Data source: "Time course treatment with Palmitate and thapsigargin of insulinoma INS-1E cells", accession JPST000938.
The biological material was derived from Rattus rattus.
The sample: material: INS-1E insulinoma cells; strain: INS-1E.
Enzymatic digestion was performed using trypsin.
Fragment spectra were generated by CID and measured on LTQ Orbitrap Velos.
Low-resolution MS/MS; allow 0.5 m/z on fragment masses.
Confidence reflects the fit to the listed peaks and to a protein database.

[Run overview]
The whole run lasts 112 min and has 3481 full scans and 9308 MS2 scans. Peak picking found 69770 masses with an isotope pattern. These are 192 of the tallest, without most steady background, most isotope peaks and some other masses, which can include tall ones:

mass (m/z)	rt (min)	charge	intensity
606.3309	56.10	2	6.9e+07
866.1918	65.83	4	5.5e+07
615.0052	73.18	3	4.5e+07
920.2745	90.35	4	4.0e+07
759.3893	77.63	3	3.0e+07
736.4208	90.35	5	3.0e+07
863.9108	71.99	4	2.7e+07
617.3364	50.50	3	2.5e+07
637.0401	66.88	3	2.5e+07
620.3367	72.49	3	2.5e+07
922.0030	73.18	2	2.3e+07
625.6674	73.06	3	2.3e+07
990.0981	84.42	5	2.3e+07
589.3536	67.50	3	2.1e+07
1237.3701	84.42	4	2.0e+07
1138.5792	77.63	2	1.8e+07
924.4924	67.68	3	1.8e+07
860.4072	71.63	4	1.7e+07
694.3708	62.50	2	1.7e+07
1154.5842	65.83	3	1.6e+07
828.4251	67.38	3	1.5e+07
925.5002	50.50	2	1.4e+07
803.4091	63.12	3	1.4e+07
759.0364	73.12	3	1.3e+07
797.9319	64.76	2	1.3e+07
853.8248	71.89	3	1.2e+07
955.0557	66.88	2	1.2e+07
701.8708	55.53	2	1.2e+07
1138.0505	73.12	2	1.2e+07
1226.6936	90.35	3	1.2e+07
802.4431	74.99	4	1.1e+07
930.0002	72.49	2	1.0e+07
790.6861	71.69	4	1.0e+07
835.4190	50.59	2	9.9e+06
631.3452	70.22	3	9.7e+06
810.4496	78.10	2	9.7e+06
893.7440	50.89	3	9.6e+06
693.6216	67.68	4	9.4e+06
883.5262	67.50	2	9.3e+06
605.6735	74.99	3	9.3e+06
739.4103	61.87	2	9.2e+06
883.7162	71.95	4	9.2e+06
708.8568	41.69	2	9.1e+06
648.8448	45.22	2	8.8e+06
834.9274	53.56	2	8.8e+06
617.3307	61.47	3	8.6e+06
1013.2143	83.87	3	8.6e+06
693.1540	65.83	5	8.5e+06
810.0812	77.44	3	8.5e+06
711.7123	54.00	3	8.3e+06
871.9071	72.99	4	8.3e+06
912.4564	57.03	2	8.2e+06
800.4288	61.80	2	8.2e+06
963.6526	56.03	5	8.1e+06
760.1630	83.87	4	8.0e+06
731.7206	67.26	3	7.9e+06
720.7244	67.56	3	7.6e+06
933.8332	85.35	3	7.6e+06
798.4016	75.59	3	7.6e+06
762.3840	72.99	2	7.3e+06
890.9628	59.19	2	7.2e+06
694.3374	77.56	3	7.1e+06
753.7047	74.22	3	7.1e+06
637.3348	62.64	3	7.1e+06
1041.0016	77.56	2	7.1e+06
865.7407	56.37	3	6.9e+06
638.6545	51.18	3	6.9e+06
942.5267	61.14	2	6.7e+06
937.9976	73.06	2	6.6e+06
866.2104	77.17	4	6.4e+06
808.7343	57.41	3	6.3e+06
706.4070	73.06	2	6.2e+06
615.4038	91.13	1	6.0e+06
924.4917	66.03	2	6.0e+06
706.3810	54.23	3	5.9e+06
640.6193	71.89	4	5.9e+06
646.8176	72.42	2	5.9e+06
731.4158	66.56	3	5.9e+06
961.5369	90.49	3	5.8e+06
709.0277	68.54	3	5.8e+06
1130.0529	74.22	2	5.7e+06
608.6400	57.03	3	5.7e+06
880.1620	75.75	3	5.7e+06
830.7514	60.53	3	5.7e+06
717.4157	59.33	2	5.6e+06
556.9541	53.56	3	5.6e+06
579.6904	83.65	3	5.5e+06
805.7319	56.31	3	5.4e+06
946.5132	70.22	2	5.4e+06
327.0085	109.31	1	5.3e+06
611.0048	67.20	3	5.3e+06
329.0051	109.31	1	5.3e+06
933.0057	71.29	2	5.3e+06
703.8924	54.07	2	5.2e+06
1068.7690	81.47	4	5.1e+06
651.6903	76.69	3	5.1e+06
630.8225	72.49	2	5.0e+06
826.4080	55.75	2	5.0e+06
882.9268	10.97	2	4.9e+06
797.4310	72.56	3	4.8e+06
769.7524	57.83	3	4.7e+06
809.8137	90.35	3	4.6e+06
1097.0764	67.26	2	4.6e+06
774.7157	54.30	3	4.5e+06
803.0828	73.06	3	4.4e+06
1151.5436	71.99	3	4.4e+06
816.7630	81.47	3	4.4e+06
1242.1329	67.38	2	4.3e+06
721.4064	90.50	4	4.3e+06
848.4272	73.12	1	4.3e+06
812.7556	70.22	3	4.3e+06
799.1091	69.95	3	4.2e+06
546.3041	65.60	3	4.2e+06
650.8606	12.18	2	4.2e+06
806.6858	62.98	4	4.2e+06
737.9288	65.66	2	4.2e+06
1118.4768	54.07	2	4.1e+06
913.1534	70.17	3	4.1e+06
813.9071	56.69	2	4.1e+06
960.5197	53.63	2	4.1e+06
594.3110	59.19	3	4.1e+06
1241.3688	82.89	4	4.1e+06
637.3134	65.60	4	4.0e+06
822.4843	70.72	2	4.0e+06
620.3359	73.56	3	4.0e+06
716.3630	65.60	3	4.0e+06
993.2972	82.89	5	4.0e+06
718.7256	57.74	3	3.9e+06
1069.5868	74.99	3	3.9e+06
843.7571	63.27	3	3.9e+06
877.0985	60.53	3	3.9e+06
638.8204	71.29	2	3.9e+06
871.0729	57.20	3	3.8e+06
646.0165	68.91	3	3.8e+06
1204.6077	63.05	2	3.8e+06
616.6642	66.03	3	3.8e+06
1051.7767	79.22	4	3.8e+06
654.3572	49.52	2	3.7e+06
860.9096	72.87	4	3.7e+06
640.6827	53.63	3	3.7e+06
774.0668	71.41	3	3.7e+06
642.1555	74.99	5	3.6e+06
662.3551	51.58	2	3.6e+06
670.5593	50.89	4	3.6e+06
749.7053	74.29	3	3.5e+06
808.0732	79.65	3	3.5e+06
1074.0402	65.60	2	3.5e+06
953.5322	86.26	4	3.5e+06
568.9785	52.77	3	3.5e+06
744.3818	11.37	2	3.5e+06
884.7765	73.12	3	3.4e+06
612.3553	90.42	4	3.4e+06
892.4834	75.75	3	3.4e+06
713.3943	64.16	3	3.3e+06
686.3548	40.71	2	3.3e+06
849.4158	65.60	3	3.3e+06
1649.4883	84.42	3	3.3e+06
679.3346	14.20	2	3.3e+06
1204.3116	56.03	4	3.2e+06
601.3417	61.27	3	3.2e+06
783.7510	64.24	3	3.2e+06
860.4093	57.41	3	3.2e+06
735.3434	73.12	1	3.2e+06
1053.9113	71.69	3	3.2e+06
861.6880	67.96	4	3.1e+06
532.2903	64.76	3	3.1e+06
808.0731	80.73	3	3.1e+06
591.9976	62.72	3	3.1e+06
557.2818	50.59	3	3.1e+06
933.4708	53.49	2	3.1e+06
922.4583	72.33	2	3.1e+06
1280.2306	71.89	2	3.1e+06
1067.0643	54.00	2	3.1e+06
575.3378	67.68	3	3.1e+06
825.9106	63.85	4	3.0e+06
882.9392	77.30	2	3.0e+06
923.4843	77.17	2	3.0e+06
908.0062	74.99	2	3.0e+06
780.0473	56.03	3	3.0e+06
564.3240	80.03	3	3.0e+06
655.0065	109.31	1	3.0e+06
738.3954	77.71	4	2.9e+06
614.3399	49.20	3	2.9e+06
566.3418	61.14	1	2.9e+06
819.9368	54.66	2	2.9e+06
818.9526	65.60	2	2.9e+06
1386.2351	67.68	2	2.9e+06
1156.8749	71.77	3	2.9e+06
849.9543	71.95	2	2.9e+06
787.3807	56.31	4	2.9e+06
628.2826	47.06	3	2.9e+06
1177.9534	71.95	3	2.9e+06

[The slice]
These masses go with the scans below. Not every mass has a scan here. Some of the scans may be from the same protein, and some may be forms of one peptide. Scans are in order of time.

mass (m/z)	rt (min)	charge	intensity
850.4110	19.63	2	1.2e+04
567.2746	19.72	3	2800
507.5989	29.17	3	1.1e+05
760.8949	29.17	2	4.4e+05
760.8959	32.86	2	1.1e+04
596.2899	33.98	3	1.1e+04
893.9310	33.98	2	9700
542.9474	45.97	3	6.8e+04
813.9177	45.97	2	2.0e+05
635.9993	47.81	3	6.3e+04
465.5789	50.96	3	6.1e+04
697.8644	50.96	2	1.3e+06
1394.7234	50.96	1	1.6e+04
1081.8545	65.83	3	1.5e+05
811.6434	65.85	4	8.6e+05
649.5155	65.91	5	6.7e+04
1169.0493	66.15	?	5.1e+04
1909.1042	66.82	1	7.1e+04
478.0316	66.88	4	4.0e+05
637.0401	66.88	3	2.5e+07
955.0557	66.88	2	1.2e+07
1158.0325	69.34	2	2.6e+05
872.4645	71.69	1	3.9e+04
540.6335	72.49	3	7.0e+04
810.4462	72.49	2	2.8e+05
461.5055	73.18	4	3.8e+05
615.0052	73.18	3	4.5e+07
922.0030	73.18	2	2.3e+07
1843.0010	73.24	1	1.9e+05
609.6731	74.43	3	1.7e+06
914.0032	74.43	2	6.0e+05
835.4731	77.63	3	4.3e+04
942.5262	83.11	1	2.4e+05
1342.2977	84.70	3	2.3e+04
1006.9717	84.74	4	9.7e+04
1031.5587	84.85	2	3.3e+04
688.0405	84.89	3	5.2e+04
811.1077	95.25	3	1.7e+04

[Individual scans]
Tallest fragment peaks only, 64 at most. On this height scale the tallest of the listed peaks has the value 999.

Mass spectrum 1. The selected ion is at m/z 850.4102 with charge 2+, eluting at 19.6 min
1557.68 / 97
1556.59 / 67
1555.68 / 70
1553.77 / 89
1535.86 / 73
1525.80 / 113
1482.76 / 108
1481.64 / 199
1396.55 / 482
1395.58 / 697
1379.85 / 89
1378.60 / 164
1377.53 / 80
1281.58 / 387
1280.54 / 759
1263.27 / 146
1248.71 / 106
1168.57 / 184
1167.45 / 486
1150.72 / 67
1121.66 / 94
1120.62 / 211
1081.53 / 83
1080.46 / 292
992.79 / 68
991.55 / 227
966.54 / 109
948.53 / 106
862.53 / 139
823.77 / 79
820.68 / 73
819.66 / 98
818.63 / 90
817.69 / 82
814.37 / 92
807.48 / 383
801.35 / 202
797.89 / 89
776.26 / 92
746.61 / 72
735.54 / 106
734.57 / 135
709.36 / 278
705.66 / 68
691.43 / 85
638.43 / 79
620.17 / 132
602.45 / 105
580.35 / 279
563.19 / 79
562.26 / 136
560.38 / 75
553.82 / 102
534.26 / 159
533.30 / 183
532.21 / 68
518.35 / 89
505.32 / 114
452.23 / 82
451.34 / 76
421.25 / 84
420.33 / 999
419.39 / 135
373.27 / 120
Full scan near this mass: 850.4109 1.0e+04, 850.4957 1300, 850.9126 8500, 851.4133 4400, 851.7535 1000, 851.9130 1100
Possible identities:
* (itraq8)-DLSNQEEQYNR (confident, 99%)
Source protein: Zinc finger, C3H1-type containing (Zfc3h1, A0A8I6A504, Rattus norvegicus)
Peak labels: 420.33 is b_1 | 421.25 is b_1 M+1 | 452.23 is y_3 | 505.32 is a_2 | 533.30 is b_2 | 562.26 is y_4-H2O | 580.35 is y_4 | 602.45 is b_3-H2O | 620.17 is b_3 | 691.43 is y_5-H2O | 709.36 is y_5 | 734.57 is b_4 | 862.53 is b_5 | 948.53 is y_7-H2O | 966.54 is y_7 | 991.55 is b_6 | 1080.46 is y_8 | 1081.53 is y_8 M+1 | 1120.62 is b_7 | 1121.66 is b_7 M+1 | 1167.45 is y_9 | 1168.57 is y_9 M+1 | 1248.71 is b_8 | 1280.54 is y_10 | 1281.58 is y_10 M+1 | 1525.80 is b_10

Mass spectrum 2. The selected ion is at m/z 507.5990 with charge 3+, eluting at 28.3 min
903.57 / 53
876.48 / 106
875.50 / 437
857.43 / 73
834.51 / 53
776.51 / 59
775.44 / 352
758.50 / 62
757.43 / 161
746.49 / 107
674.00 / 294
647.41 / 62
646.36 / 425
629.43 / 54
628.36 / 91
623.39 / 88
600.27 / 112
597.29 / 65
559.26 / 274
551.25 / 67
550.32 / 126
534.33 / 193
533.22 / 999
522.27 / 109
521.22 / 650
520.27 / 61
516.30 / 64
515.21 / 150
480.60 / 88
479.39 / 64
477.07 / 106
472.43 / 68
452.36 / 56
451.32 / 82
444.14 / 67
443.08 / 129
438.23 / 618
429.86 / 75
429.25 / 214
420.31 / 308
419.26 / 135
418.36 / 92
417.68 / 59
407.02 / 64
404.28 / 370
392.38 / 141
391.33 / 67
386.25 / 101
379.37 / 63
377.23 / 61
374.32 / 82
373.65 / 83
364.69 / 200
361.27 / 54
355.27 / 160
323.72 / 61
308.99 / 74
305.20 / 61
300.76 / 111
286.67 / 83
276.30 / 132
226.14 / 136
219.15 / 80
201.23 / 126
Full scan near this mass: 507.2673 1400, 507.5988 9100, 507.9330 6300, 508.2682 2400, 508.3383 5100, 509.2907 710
Possible identities:
* (itraq8)-DTPQELEQTR (confident, 99%)
Source protein: Cullin 2 (Cul2, D4A0H4, Rattus norvegicus)
Peak labels: 276.30 is y_2 | 323.72 is y_5(2+) | 386.25 is y_3-H2O | 392.38 is a_1 | 404.28 is y_3 | 420.31 is b_1 | 429.25 is b_5-H2O(2+) | 438.23 is b_5(2+) | 521.22 is b_2 | 522.27 is b_2 M+1 | 533.22 is y_4 | 534.33 is y_4 M+1 | 550.32 is b_7-H2O(2+) | 559.26 is b_7(2+) | 623.39 is b_8(2+) | 628.36 is y_5-H2O | 646.36 is y_5 | 647.41 is y_5 M+1 | 674.00 is b_9(2+) | 746.49 is b_4 | 757.43 is y_6-H2O | 758.50 is y_6-H2O M+1 | 775.44 is y_6 | 776.51 is y_6 M+1 | 857.43 is b_5-H2O | 875.50 is b_5 | 876.48 is b_5 M+1 | 903.57 is y_7

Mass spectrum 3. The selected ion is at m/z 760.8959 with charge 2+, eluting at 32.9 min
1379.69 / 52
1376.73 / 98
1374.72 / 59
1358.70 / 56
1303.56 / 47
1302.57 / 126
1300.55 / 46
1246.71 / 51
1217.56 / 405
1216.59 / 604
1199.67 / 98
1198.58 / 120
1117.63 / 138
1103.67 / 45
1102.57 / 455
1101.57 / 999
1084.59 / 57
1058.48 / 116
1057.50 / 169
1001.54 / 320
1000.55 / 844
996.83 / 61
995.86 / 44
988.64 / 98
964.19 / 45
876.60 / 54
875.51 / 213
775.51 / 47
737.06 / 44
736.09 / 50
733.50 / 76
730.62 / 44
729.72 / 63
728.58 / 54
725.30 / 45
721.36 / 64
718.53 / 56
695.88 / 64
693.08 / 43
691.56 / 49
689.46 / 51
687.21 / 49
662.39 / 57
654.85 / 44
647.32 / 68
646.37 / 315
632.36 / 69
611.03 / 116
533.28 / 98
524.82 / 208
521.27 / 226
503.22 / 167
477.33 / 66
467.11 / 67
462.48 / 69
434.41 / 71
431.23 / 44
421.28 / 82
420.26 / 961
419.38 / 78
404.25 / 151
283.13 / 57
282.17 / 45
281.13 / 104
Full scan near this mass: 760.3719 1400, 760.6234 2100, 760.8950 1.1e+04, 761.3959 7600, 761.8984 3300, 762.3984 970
The same neutral mass as scan 2, at another charge, but 5 min later. Shared peaks include that scan's b_1, b_2, b_5, y_3, y_4, y_5 and y_6.
Possible identities:
* (itraq8)-DTPQELEQTR (confident, 99%)
Source protein: Cullin 2 (Cul2, D4A0H4, Rattus norvegicus)
Peak labels: 404.25 is y_3 | 420.26 is b_1 | 421.28 is b_1 M+1 | 503.22 is b_2-H2O | 521.27 is b_2 | 533.28 is y_4 | 646.37 is y_5 | 647.32 is y_5 M+1 | 718.53 is a_4 | 775.51 is y_6 | 875.51 is b_5 | 876.60 is b_5 M+1 | 988.64 is b_6 | 1000.55 is y_8 | 1001.54 is y_8 M+1 | 1084.59 is y_9-NH3 | 1101.57 is y_9 | 1102.57 is y_9 M+1 | 1117.63 is b_7

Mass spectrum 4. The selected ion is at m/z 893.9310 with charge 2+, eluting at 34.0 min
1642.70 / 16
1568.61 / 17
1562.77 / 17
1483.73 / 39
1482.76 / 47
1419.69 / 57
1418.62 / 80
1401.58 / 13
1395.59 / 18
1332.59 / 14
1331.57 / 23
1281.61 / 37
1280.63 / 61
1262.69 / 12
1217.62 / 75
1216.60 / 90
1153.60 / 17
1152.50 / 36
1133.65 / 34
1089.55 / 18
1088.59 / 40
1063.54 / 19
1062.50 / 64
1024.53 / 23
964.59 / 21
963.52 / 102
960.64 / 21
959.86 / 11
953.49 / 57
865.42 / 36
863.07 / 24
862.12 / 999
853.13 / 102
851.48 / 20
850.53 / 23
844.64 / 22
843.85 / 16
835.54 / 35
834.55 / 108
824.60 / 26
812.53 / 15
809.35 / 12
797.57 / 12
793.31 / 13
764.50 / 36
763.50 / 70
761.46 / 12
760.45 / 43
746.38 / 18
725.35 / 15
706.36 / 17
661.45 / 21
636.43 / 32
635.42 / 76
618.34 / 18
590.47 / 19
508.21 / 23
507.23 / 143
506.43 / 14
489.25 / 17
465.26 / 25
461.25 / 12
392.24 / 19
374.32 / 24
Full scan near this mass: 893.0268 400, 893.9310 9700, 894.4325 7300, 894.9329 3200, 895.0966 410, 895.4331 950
Possible identities:
* (itraq8)-SDM(ox)AVEAGAPYAER (confident, 99%)
Source protein: Immunoglobulin superfamily member 8 (Igsf8, A0A8I6ANQ3, Rattus norvegicus)
Peak labels: 507.23 is b_2 | 508.21 is b_2 M+1 | 635.42 is y_5 | 763.50 is y_7 | 764.50 is y_7 M+1 | 824.60 is b_5 | 834.55 is y_8 | 835.54 is y_8 M+1 | 953.49 is b_6 | 963.52 is y_9 | 964.59 is y_9 M+1 | 1024.53 is b_7 | 1062.50 is y_10 | 1133.65 is y_11 | 1152.50 is b_9 | 1153.60 is b_9 M+1 | 1280.63 is y_12 | 1281.61 is y_12 M+1

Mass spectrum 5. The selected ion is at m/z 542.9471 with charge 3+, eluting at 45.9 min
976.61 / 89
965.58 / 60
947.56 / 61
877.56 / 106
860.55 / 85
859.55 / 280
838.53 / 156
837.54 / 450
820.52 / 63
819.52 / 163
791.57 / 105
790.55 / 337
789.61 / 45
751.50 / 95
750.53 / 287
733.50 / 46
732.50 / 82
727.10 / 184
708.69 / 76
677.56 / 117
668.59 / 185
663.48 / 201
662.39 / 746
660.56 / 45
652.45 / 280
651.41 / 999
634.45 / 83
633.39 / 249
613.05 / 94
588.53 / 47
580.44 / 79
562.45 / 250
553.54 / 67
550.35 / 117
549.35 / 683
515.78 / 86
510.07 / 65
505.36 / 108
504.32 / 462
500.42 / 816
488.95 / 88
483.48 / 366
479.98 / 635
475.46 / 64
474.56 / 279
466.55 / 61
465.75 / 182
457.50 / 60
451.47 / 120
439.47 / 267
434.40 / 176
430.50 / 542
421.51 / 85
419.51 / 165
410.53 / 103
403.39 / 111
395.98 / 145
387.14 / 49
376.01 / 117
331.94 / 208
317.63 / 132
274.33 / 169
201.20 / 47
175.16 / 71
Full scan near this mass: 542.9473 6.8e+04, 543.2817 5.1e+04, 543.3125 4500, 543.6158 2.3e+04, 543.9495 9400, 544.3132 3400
Possible identities:
* (itraq8)-EDIQSVM(ox)TEVR (confident, 99%)
Source protein: Coatomer subunit beta (Copb1, P23514, Rattus norvegicus)
Peak labels: 175.16 is y_1 | 274.33 is y_2 | 376.01 is y_6(2+) | 403.39 is y_3 | 419.51 is y_7(2+) | 430.50 is b_5-H2O(2+) | 434.40 is b_1 | 439.47 is b_5(2+) | 479.98 is b_6-H2O(2+) | 483.48 is y_8(2+) | 488.95 is b_6(2+) | 504.32 is y_4 | 505.36 is y_4 M+1 | 549.35 is b_2 | 550.35 is b_2 M+1 | 553.54 is b_7-H2O(2+) | 562.45 is b_7(2+) | 588.53 is y_10-H2O(2+) | 613.05 is b_8(2+) | 633.39 is y_5-H2O | 651.41 is y_5 | 652.45 is y_5 M+1 | 662.39 is b_3 | 663.48 is b_3 M+1 | 668.59 is b_9-H2O(2+) | 677.56 is b_9(2+) | 727.10 is b_10(2+) | 732.50 is y_6-H2O | 750.53 is y_6 | 751.50 is y_6 M+1 | 790.55 is b_4 | 791.57 is b_4 M+1 | 819.52 is y_7-H2O | 837.54 is y_7 | 838.53 is y_7 M+1 | 859.55 is b_5-H2O | 860.55 is b_5-H2O M+1 | 877.56 is b_5 | 947.56 is y_8-H2O | 965.58 is y_8 | 976.61 is b_6

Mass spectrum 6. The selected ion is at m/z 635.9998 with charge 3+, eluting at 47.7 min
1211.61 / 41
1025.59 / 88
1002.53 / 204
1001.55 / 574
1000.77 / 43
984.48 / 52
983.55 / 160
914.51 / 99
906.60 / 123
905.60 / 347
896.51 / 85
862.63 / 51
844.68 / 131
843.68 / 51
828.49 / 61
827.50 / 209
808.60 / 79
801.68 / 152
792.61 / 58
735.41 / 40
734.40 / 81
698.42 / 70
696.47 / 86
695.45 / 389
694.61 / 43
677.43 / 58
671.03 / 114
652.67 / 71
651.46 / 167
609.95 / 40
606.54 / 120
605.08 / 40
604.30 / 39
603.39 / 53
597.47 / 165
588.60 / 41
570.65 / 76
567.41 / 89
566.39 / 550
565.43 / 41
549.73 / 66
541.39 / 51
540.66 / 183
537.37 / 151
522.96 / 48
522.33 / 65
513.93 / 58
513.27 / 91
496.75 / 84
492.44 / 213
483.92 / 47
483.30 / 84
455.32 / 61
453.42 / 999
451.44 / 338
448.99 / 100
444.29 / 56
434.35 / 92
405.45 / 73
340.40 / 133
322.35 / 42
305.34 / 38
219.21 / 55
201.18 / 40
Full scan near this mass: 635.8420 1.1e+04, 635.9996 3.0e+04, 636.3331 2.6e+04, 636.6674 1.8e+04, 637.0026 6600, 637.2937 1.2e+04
Possible identities:
* (itraq8)-EYTESSPLEDK(itraq8) (confident, 99%)
Source protein: Vacuolar protein sorting 13 homolog A (Vps13a, A0A8I5ZVN0, Rattus norvegicus)
Peak labels: 434.35 is b_1 | 444.29 is y_5-H2O(2+) | 448.99 is b_5-H2O(2+) | 451.44 is y_1 | 453.42 is y_5(2+) | 492.44 is b_6-H2O(2+) | 496.75 is y_6(2+) | 540.66 is y_7(2+) | 566.39 is y_2 | 567.41 is y_2 M+1 | 597.47 is b_2 or b_8-H2O(2+) | 605.08 is y_8(2+) | 606.54 is b_8(2+) | 671.03 is b_9(2+) | 677.43 is y_3-H2O | 695.45 is y_3 | 696.47 is y_3 M+1 | 698.42 is b_3 | 808.60 is y_4 | 827.50 is b_4 | 828.49 is b_4 M+1 | 896.51 is b_5-H2O | 905.60 is y_5 | 906.60 is y_5 M+1 | 914.51 is b_5 | 983.55 is b_6-H2O | 984.48 is b_6-H2O M+1 | 1001.55 is b_6 | 1002.53 is b_6 M+1 | 1211.61 is b_8

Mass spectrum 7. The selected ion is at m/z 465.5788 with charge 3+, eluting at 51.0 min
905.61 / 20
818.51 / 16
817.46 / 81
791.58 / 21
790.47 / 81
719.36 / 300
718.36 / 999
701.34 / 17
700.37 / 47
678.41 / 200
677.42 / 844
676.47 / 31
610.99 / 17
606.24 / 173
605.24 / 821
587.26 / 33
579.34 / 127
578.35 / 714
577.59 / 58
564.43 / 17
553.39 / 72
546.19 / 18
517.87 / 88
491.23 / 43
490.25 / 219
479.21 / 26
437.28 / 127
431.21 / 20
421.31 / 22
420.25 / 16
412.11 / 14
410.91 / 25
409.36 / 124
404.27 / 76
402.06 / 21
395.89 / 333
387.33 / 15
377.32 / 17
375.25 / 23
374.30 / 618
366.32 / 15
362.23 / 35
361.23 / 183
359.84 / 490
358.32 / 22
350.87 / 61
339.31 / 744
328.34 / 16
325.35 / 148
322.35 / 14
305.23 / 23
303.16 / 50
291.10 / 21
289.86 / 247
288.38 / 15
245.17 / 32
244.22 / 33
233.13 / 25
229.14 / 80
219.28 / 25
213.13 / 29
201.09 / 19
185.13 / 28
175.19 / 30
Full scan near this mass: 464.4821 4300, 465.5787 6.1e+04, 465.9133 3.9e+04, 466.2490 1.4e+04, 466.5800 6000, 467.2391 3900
Possible identities:
* (itraq8)-C(cam)LVIDEADR (confident, 99%)
Source protein: ATP-dependent RNA helicase (Ddx18, Q5XHY0, Rattus norvegicus)
Peak labels: 175.19 is y_1 | 289.86 is b_2(2+) | 303.16 is y_5(2+) | 339.31 is b_3(2+) | 359.84 is y_6(2+) | 361.23 is y_3 | 362.23 is y_3 M+1 | 395.89 is b_4(2+) | 409.36 is y_7(2+) | 437.28 is a_1 | 490.25 is y_4 | 491.23 is y_4 M+1 | 517.87 is b_6(2+) | 553.39 is b_7(2+) | 578.35 is b_2 | 579.34 is b_2 M+1 | 587.26 is y_5-H2O | 605.24 is y_5 | 606.24 is y_5 M+1 | 677.42 is b_3 | 678.41 is b_3 M+1 | 700.37 is y_6-H2O | 701.34 is y_6-H2O M+1 | 718.36 is y_6 | 719.36 is y_6 M+1 | 790.47 is b_4 | 791.58 is b_4 M+1 | 817.46 is y_7 | 818.51 is y_7 M+1 | 905.61 is b_5

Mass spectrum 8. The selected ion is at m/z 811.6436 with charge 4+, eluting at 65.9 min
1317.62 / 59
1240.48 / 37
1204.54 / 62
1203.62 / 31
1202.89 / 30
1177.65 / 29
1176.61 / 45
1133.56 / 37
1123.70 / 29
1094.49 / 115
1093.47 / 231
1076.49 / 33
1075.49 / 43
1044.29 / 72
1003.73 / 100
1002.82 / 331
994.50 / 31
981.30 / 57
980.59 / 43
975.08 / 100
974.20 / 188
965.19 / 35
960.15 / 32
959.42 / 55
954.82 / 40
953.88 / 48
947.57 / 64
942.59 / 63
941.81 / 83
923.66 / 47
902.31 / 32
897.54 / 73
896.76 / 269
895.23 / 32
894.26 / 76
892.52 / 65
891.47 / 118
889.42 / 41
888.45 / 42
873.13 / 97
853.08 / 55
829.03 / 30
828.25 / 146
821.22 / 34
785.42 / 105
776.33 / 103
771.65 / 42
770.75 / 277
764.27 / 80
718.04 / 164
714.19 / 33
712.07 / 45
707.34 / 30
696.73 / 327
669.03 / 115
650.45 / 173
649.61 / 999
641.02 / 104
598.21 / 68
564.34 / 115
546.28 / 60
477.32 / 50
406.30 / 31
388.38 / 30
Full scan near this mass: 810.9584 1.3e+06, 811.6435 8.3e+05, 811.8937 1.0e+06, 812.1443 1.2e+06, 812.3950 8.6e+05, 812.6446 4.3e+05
Possible identities:
* (itraq8)-TASPDDSDM(ox)PDHDLEPPRFAQLALER (confident, 99%)
Source protein: E3 ubiquitin-protein ligase UBR5 (Ubr5, Q62671, Rattus norvegicus)
Peak labels: 406.30 is b_1 | 477.32 is b_2 | 564.34 is b_3 | 649.61 is y_11(2+) | 669.03 is y_17(3+) | 770.75 is y_13(2+) | 776.33 is b_5 | 785.42 is y_20(3+) | 828.25 is y_14(2+) | 853.08 is b_13(2+) | 891.47 is b_6 | 892.52 is b_6 M+1 | 896.76 is y_15(2+) | 947.57 is y_8 | 974.20 is b_15(2+) | 1002.82 is y_17(2+) | 1075.49 is b_8-H2O | 1076.49 is b_8-H2O M+1 | 1093.47 is b_8 | 1094.49 is b_8 M+1 | 1133.56 is y_19(2+) | 1240.48 is b_9

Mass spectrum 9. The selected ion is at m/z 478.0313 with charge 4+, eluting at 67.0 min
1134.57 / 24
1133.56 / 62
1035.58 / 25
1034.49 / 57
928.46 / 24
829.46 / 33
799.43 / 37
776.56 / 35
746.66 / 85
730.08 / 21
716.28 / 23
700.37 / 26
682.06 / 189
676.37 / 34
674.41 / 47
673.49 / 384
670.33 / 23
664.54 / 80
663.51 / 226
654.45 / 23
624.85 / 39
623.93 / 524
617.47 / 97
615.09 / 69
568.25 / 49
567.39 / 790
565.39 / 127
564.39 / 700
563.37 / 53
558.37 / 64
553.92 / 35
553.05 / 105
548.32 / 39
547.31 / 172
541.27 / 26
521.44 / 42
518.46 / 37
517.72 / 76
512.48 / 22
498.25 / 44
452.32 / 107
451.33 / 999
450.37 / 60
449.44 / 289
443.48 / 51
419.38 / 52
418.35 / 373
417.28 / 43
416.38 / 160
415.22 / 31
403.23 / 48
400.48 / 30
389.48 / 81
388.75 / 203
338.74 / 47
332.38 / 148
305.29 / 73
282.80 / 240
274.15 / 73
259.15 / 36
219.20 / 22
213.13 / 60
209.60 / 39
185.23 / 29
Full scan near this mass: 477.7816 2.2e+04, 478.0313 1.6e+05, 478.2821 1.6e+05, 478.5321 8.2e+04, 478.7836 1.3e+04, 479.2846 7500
Possible identities:
* (itraq8)-LEEEDNVLVLK(itraq8) (confident, 99%)
Source protein: Protein disulfide-isomerase (P4hb, P04785, Rattus norvegicus)
Peak labels: 282.80 is y_2(2+) | 332.38 is y_3(2+) | 388.75 is y_4(2+) | 418.35 is b_1 | 419.38 is b_1 M+1 | 451.33 is y_1 | 452.32 is y_1 M+1 | 517.72 is b_6(2+) | 547.31 is b_2 | 548.32 is b_2 M+1 | 553.05 is y_7(2+) | 564.39 is y_2 | 565.39 is y_2 M+1 | 567.39 is b_7(2+) | 617.47 is y_8(2+) | 623.93 is b_8(2+) | 663.51 is y_3 | 664.54 is y_3 M+1 | 673.49 is b_9(2+) | 676.37 is b_3 | 682.06 is y_9(2+) | 730.08 is b_10(2+) | 746.66 is y_10(2+) | 776.56 is y_4 | 1034.49 is b_6 | 1035.58 is b_6 M+1 | 1133.56 is b_7 | 1134.57 is b_7 M+1

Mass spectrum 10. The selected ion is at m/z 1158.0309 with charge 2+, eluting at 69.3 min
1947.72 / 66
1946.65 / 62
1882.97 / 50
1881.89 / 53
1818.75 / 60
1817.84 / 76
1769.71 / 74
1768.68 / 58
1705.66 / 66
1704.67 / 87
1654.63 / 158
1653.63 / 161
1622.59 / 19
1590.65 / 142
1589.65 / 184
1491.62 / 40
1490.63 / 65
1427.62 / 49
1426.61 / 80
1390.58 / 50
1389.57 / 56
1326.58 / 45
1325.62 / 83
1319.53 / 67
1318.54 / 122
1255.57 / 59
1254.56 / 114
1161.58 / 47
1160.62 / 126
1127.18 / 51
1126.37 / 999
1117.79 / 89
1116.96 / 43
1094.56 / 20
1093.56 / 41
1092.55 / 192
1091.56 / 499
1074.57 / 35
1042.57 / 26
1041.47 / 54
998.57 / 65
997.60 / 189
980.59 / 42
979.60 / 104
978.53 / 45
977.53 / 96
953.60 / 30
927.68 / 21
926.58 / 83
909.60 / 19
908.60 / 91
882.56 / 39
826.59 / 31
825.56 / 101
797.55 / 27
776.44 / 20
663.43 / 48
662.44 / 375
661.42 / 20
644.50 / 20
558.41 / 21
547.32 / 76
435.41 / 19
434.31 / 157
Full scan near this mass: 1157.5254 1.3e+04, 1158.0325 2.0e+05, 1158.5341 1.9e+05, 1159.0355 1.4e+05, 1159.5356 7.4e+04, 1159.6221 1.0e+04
Possible identities: no reliable match

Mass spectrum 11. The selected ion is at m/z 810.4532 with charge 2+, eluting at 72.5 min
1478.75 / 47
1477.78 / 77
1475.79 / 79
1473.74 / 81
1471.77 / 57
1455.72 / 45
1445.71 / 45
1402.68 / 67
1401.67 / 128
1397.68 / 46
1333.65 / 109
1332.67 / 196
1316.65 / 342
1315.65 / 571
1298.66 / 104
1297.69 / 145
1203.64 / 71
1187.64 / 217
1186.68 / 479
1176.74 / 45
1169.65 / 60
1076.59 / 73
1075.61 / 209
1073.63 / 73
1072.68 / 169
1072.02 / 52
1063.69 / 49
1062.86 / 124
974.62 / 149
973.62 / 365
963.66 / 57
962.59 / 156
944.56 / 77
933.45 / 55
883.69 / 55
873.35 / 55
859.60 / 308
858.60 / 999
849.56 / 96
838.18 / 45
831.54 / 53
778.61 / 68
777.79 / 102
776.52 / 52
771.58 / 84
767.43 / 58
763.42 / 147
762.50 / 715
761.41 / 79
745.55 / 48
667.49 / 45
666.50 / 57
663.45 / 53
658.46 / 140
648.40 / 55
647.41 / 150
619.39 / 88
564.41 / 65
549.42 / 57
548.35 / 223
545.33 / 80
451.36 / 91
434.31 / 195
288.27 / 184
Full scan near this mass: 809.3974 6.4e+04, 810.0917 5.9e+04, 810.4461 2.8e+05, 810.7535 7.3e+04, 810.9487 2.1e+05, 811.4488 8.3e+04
Possible identities:
* (itraq8)-ENVDSLIQELR (probable, 90%)
Source protein: Vacuolar protein sorting-associated protein 45 (Vps45, O08700, Rattus norvegicus)
Peak labels: 288.27 is y_2 | 434.31 is b_1 | 545.33 is y_4 | 548.35 is b_2 | 549.42 is b_2 M+1 | 619.39 is a_3 | 647.41 is b_3 | 648.40 is b_3 M+1 | 658.46 is y_5 | 745.55 is b_4-NH3 | 762.50 is b_4 | 763.42 is b_4 M+1 | 771.58 is y_6 | 831.54 is b_5-H2O | 849.56 is b_5 | 858.60 is y_7 | 859.60 is y_7 M+1 | 944.56 is b_6-H2O | 962.59 is b_6 | 963.66 is b_6 M+1 | 973.62 is y_8 | 974.62 is y_8 M+1 | 1072.68 is y_9 | 1073.63 is y_9 M+1 | 1075.61 is b_7 | 1076.59 is b_7 M+1 | 1169.65 is y_10-NH3 | 1186.68 is y_10 | 1187.64 is y_10 M+1 | 1203.64 is b_8 | 1315.65 is b_9-NH3 | 1316.65 is b_9-NH3 M+1 | 1332.67 is b_9 | 1333.65 is b_9 M+1 | 1445.71 is b_10

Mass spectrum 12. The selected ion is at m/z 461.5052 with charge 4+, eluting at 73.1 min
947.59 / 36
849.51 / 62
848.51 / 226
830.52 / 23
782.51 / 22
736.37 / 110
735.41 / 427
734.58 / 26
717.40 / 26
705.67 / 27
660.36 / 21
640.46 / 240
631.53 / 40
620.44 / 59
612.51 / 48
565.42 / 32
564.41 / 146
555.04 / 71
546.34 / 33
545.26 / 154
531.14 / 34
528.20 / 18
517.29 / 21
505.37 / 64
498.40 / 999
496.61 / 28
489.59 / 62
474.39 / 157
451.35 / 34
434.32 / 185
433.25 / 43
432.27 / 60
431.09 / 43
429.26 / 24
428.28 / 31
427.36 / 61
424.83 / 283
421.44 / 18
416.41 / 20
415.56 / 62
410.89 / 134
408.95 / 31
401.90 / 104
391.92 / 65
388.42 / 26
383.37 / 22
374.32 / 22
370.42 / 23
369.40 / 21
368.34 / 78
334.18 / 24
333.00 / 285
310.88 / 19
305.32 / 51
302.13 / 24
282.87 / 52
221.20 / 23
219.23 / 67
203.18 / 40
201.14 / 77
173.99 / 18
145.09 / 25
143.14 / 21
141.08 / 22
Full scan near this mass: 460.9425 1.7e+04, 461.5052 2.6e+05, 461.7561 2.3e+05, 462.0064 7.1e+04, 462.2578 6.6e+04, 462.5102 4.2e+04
Possible identities:
* (itraq8)-EADDIVNW(diox)LK(itraq8) (probable, 90%)
Source protein: Protein disulfide-isomerase (P4hb, P04785, Rattus norvegicus)
Peak labels: 424.83 is b_5(2+) | 434.32 is b_1 | 451.35 is y_1 | 474.39 is b_6(2+) | 498.40 is y_5(2+) | 505.37 is b_2 | 555.04 is y_6(2+) | 564.41 is y_2 | 565.42 is y_2 M+1 | 612.51 is y_7(2+) | 620.44 is b_3 | 640.46 is b_8(2+) | 717.40 is b_4-H2O | 735.41 is b_4 | 736.37 is b_4 M+1 | 782.51 is y_3 | 830.52 is b_5-H2O | 848.51 is b_5 | 849.51 is b_5 M+1 | 947.59 is b_6

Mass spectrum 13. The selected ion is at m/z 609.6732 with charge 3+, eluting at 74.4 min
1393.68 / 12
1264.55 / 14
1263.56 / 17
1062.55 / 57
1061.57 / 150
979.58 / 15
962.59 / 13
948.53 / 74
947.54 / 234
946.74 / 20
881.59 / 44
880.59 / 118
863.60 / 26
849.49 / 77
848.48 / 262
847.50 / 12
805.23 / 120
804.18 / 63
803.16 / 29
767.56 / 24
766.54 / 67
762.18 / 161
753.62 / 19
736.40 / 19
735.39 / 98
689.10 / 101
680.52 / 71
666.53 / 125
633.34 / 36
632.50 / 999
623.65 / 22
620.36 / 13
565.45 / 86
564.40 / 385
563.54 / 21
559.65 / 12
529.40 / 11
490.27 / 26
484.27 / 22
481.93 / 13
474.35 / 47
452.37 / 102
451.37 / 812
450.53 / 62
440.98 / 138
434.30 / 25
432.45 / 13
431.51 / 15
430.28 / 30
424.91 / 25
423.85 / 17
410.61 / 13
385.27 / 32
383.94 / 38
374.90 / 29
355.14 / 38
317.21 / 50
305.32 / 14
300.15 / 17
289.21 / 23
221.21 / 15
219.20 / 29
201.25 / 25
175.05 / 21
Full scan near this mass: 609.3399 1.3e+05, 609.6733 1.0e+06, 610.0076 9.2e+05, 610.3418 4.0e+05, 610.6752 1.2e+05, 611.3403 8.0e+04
Compared with scan 12, the neutral mass is about 15.99 Da lighter. The peaks in common include that scan's b_3, b_4, b_5, b_5(2+), b_6, b_6(2+), y_1 and y_2. Shifted by that mass, divided by the ion's charge: scan 12's b_8(2+) to 632.50, y_3 to 766.54, y_5(2+) to 490.27.
Possible identities:
* (itraq8)-EADDIVNW(ox)LK(itraq8) (probable, 90%)
Source protein: Protein disulfide-isomerase (P4hb, P04785, Rattus norvegicus)
Peak labels: 383.94 is y_3(2+) | 424.91 is b_5(2+) | 434.30 is b_1 | 440.98 is y_4(2+) | 451.37 is y_1 | 452.37 is y_1 M+1 | 474.35 is b_6(2+) | 490.27 is y_5(2+) | 564.40 is y_2 | 565.45 is y_2 M+1 | 620.36 is b_3 | 632.50 is b_8(2+) | 689.10 is b_9(2+) or y_9-NH3(2+) | 735.39 is b_4 | 736.40 is b_4 M+1 | 766.54 is y_3 | 767.56 is y_3 M+1 | 848.48 is b_5 | 849.49 is b_5 M+1 | 863.60 is y_4-NH3 | 880.59 is y_4 | 881.59 is y_4 M+1 | 947.54 is b_6 | 948.53 is b_6 M+1 | 979.58 is y_5 | 1061.57 is b_7 | 1062.55 is b_7 M+1

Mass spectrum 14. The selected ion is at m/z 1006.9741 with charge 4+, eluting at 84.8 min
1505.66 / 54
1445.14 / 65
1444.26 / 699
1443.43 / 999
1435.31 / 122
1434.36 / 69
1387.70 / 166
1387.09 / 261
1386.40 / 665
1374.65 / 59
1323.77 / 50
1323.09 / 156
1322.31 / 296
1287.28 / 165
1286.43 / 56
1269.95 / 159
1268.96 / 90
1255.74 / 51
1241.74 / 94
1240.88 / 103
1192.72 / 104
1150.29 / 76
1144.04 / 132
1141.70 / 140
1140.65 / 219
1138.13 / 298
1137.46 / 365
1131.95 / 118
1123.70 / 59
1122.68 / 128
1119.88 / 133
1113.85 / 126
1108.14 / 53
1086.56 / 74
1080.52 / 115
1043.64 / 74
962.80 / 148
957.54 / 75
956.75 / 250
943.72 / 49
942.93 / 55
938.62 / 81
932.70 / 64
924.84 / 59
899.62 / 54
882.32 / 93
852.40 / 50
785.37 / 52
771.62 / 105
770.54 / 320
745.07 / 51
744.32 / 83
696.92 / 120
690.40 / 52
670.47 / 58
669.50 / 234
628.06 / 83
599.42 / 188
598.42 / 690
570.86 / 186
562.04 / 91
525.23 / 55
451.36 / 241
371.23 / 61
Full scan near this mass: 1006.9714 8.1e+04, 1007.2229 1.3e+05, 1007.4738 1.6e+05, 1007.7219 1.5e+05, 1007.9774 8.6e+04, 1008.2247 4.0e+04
Possible identities:
* (itraq8)-FADFFEDDTISEYIYHC(cam)NAQNPSGETAFK(itraq8) (confident, 99%)
Source protein: (Lyso)-N-acylphosphatidylethanolamine lipase (Abhd4, A0A8I6ADA8, Rattus norvegicus)
Peak labels: 451.36 is y_1 | 570.86 is y_8(2+) | 598.42 is y_2 | 599.42 is y_2 M+1 | 628.06 is y_9(2+) | 669.50 is y_3 | 670.47 is y_3 M+1 | 696.92 is b_9(2+) | 770.54 is y_4 | 771.62 is y_4 M+1 | 785.37 is b_4 | 899.62 is y_5 | 938.62 is y_6-H2O | 942.93 is b_13(2+) | 1043.64 is y_7 | 1122.68 is y_8-H2O | 1140.65 is y_8 | 1141.70 is y_8 M+1 | 1322.31 is b_19(2+) | 1374.65 is b_9-H2O | 1386.40 is b_20(2+) | 1434.36 is b_21-H2O(2+) | 1443.43 is b_21(2+) | 1505.66 is b_10

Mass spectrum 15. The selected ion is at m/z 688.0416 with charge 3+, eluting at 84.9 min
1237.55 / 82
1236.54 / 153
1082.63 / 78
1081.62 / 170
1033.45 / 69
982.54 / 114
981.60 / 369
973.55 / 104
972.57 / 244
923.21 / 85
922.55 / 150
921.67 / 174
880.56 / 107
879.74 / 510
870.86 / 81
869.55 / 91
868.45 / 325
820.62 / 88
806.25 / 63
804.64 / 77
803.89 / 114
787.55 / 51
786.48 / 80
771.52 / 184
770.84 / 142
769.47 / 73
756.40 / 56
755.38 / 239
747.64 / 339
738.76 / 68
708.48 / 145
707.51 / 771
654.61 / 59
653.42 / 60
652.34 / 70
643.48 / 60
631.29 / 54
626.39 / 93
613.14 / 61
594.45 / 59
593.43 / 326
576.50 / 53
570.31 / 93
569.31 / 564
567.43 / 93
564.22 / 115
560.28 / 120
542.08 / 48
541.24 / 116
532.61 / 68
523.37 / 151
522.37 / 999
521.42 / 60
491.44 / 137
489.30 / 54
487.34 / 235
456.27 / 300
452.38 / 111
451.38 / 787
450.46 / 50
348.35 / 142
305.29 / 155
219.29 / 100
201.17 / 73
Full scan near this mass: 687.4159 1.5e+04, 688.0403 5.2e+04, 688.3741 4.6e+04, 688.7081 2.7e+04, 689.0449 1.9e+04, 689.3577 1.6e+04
Possible identities:
* (itraq8)-C(triox)LGELIC(cam)TLNAAK(itraq8) (probable, 90%)
Source protein: Triosephosphate isomerase (Tpi1, P48500, Rattus norvegicus)
Peak labels: 451.38 is y_1 | 452.38 is y_1 M+1 | 456.27 is b_1 | 491.44 is b_6(2+) | 522.37 is y_2 | 523.37 is y_2 M+1 | 541.24 is a_2 or y_7(2+) | 569.31 is b_2 | 570.31 is b_2 M+1 | 593.43 is y_3 | 594.45 is y_3 M+1 | 626.39 is b_3 | 707.51 is y_4 | 708.48 is y_4 M+1 | 747.64 is y_11(2+) | 755.38 is b_4 | 756.40 is b_4 M+1 | 770.84 is b_11(2+) | 803.89 is y_12(2+) | 820.62 is y_5 | 868.45 is b_5 | 869.55 is b_5 M+1 | 921.67 is y_6 | 981.60 is b_6 | 982.54 is b_6 M+1 | 1081.62 is y_7 | 1082.63 is y_7 M+1

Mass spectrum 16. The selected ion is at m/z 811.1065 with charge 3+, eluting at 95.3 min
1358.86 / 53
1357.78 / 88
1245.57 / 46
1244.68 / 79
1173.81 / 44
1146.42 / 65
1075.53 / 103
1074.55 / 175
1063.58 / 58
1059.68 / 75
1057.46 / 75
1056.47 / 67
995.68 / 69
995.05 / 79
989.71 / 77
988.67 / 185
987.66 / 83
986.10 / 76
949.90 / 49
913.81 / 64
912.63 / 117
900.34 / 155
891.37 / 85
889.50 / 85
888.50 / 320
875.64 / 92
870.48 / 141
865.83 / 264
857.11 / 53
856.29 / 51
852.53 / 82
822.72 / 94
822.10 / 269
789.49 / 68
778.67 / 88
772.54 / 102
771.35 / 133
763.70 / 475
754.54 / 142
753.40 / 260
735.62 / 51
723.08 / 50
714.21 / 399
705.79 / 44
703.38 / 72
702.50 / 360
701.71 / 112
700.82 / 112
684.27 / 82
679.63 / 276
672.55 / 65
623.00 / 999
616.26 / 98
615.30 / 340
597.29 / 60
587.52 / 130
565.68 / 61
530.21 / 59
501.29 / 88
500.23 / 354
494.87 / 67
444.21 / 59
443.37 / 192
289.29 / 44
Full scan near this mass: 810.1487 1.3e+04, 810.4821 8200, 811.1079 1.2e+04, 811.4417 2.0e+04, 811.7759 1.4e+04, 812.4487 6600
Possible identities:
* (itraq8)-LSAVEAIANAISVVSSN(deam)GPGNR (probable, 95%)
Source protein: E3 ubiquitin-protein ligase UBR5 (Ubr5, Q62671, Rattus norvegicus)
Peak labels: 289.29 is y_2 | 443.37 is y_4 | 444.21 is y_4 M+1 | 500.23 is y_5 | 501.29 is y_5 M+1 | 587.52 is b_9(2+) | 597.29 is y_6-H2O | 615.30 is y_6 | 616.26 is y_6 M+1 | 623.00 is b_10(2+) | 679.63 is b_11(2+) | 684.27 is y_7-H2O | 702.50 is y_7 | 703.38 is y_7 M+1 | 714.21 is b_12-H2O(2+) | 763.70 is b_13-H2O(2+) | 771.35 is y_8-H2O | 789.49 is y_8 | 822.10 is b_14(2+) | 865.83 is b_15(2+) | 875.64 is b_6 | 888.50 is y_9 | 889.50 is y_9 M+1 | 900.34 is b_16-H2O(2+) | 986.10 is b_18-H2O(2+) | 987.66 is y_10 | 988.67 is b_7 | 989.71 is b_7 M+1 | 995.05 is b_18(2+) | 1059.68 is b_8 | 1074.55 is y_11 | 1075.53 is y_11 M+1 | 1173.81 is b_9 | 1244.68 is b_10 | 1245.57 is b_10 M+1 | 1357.78 is b_11 | 1358.86 is b_11 M+1

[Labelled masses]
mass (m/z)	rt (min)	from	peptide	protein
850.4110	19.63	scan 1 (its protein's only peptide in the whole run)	(itraq8)-DLSNQEEQYNR	Zfc3h1 (rests on one peptide)
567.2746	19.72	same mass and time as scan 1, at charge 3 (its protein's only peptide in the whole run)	(itraq8)-DLSNQEEQYNR	Zfc3h1 (rests on one peptide)
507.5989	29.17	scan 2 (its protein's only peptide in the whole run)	(itraq8)-DTPQELEQTR	Cul2 (rests on one peptide)
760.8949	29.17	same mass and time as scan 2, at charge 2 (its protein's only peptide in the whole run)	(itraq8)-DTPQELEQTR	Cul2 (rests on one peptide)
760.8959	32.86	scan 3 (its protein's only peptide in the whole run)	(itraq8)-DTPQELEQTR	Cul2 (rests on one peptide)
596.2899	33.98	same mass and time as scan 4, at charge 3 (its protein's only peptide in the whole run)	(itraq8)-SDM(ox)AVEAGAPYAER	Igsf8 (rests on one peptide)
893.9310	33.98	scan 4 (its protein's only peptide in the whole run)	(itraq8)-SDM(ox)AVEAGAPYAER	Igsf8 (rests on one peptide)
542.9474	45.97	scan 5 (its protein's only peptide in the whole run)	(itraq8)-EDIQSVM(ox)TEVR	Copb1 (rests on one peptide)
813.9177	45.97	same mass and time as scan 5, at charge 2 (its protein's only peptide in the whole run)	(itraq8)-EDIQSVM(ox)TEVR	Copb1 (rests on one peptide)
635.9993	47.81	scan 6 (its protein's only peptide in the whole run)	(itraq8)-EYTESSPLEDK(itraq8)	Vps13a (rests on one peptide)
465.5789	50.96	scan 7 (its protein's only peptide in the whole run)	(itraq8)-C(cam)LVIDEADR	Ddx18 (rests on one peptide)
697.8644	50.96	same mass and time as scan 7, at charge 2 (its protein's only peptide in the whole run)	(itraq8)-C(cam)LVIDEADR	Ddx18 (rests on one peptide)
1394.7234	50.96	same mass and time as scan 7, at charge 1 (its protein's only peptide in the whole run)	(itraq8)-C(cam)LVIDEADR	Ddx18 (rests on one peptide)
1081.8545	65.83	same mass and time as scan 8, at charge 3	(itraq8)-TASPDDSDM(ox)PDHDLEPPRFAQLALER	Ubr5
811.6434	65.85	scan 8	(itraq8)-TASPDDSDM(ox)PDHDLEPPRFAQLALER	Ubr5
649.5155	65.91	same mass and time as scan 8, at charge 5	(itraq8)-TASPDDSDM(ox)PDHDLEPPRFAQLALER	Ubr5
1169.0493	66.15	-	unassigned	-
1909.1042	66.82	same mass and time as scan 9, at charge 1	(itraq8)-LEEEDNVLVLK(itraq8)	P4hb
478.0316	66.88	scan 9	(itraq8)-LEEEDNVLVLK(itraq8)	P4hb
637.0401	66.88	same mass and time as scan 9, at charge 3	(itraq8)-LEEEDNVLVLK(itraq8)	P4hb
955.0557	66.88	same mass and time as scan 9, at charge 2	(itraq8)-LEEEDNVLVLK(itraq8)	P4hb
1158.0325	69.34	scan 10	unassigned	-
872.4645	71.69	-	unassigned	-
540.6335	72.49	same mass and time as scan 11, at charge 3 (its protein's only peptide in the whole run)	(itraq8)-ENVDSLIQELR	Vps45 (rests on one peptide)
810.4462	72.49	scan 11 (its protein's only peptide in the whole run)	(itraq8)-ENVDSLIQELR	Vps45 (rests on one peptide)
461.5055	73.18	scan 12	(itraq8)-EADDIVNW(diox)LK(itraq8)	P4hb
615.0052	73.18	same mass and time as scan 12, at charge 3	(itraq8)-EADDIVNW(diox)LK(itraq8)	P4hb
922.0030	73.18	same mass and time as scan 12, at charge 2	(itraq8)-EADDIVNW(diox)LK(itraq8)	P4hb
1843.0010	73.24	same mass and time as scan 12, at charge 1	(itraq8)-EADDIVNW(diox)LK(itraq8)	P4hb
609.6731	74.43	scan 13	(itraq8)-EADDIVNW(ox)LK(itraq8)	P4hb
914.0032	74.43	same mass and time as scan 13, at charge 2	(itraq8)-EADDIVNW(ox)LK(itraq8)	P4hb
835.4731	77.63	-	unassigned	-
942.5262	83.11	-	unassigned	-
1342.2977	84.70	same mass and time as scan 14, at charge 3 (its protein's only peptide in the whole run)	(itraq8)-FADFFEDDTISEYIYHC(cam)NAQNPSGETAFK(itraq8)	Abhd4 (rests on one peptide)
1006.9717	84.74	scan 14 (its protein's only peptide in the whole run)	(itraq8)-FADFFEDDTISEYIYHC(cam)NAQNPSGETAFK(itraq8)	Abhd4 (rests on one peptide)
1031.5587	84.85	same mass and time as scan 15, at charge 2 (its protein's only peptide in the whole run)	(itraq8)-C(triox)LGELIC(cam)TLNAAK(itraq8)	Tpi1 (rests on one peptide)
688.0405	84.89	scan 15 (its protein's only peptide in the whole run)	(itraq8)-C(triox)LGELIC(cam)TLNAAK(itraq8)	Tpi1 (rests on one peptide)
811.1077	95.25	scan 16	(itraq8)-LSAVEAIANAISVVSSN(deam)GPGNR	Ubr5

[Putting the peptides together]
- Scans 8 and 16: 2 peptides of E3 ubiquitin-protein ligase UBR5 (Ubr5, Q62671, Rattus norvegicus). These scans cover residues 945-966 and 1295-1320 of its 2788 residues.
- Scans 9, 12 and 13: 2 peptides of Protein disulfide-isomerase (P4hb, P04785, Rattus norvegicus). These scans cover residues 22-32 and 123-132 of its 509 residues.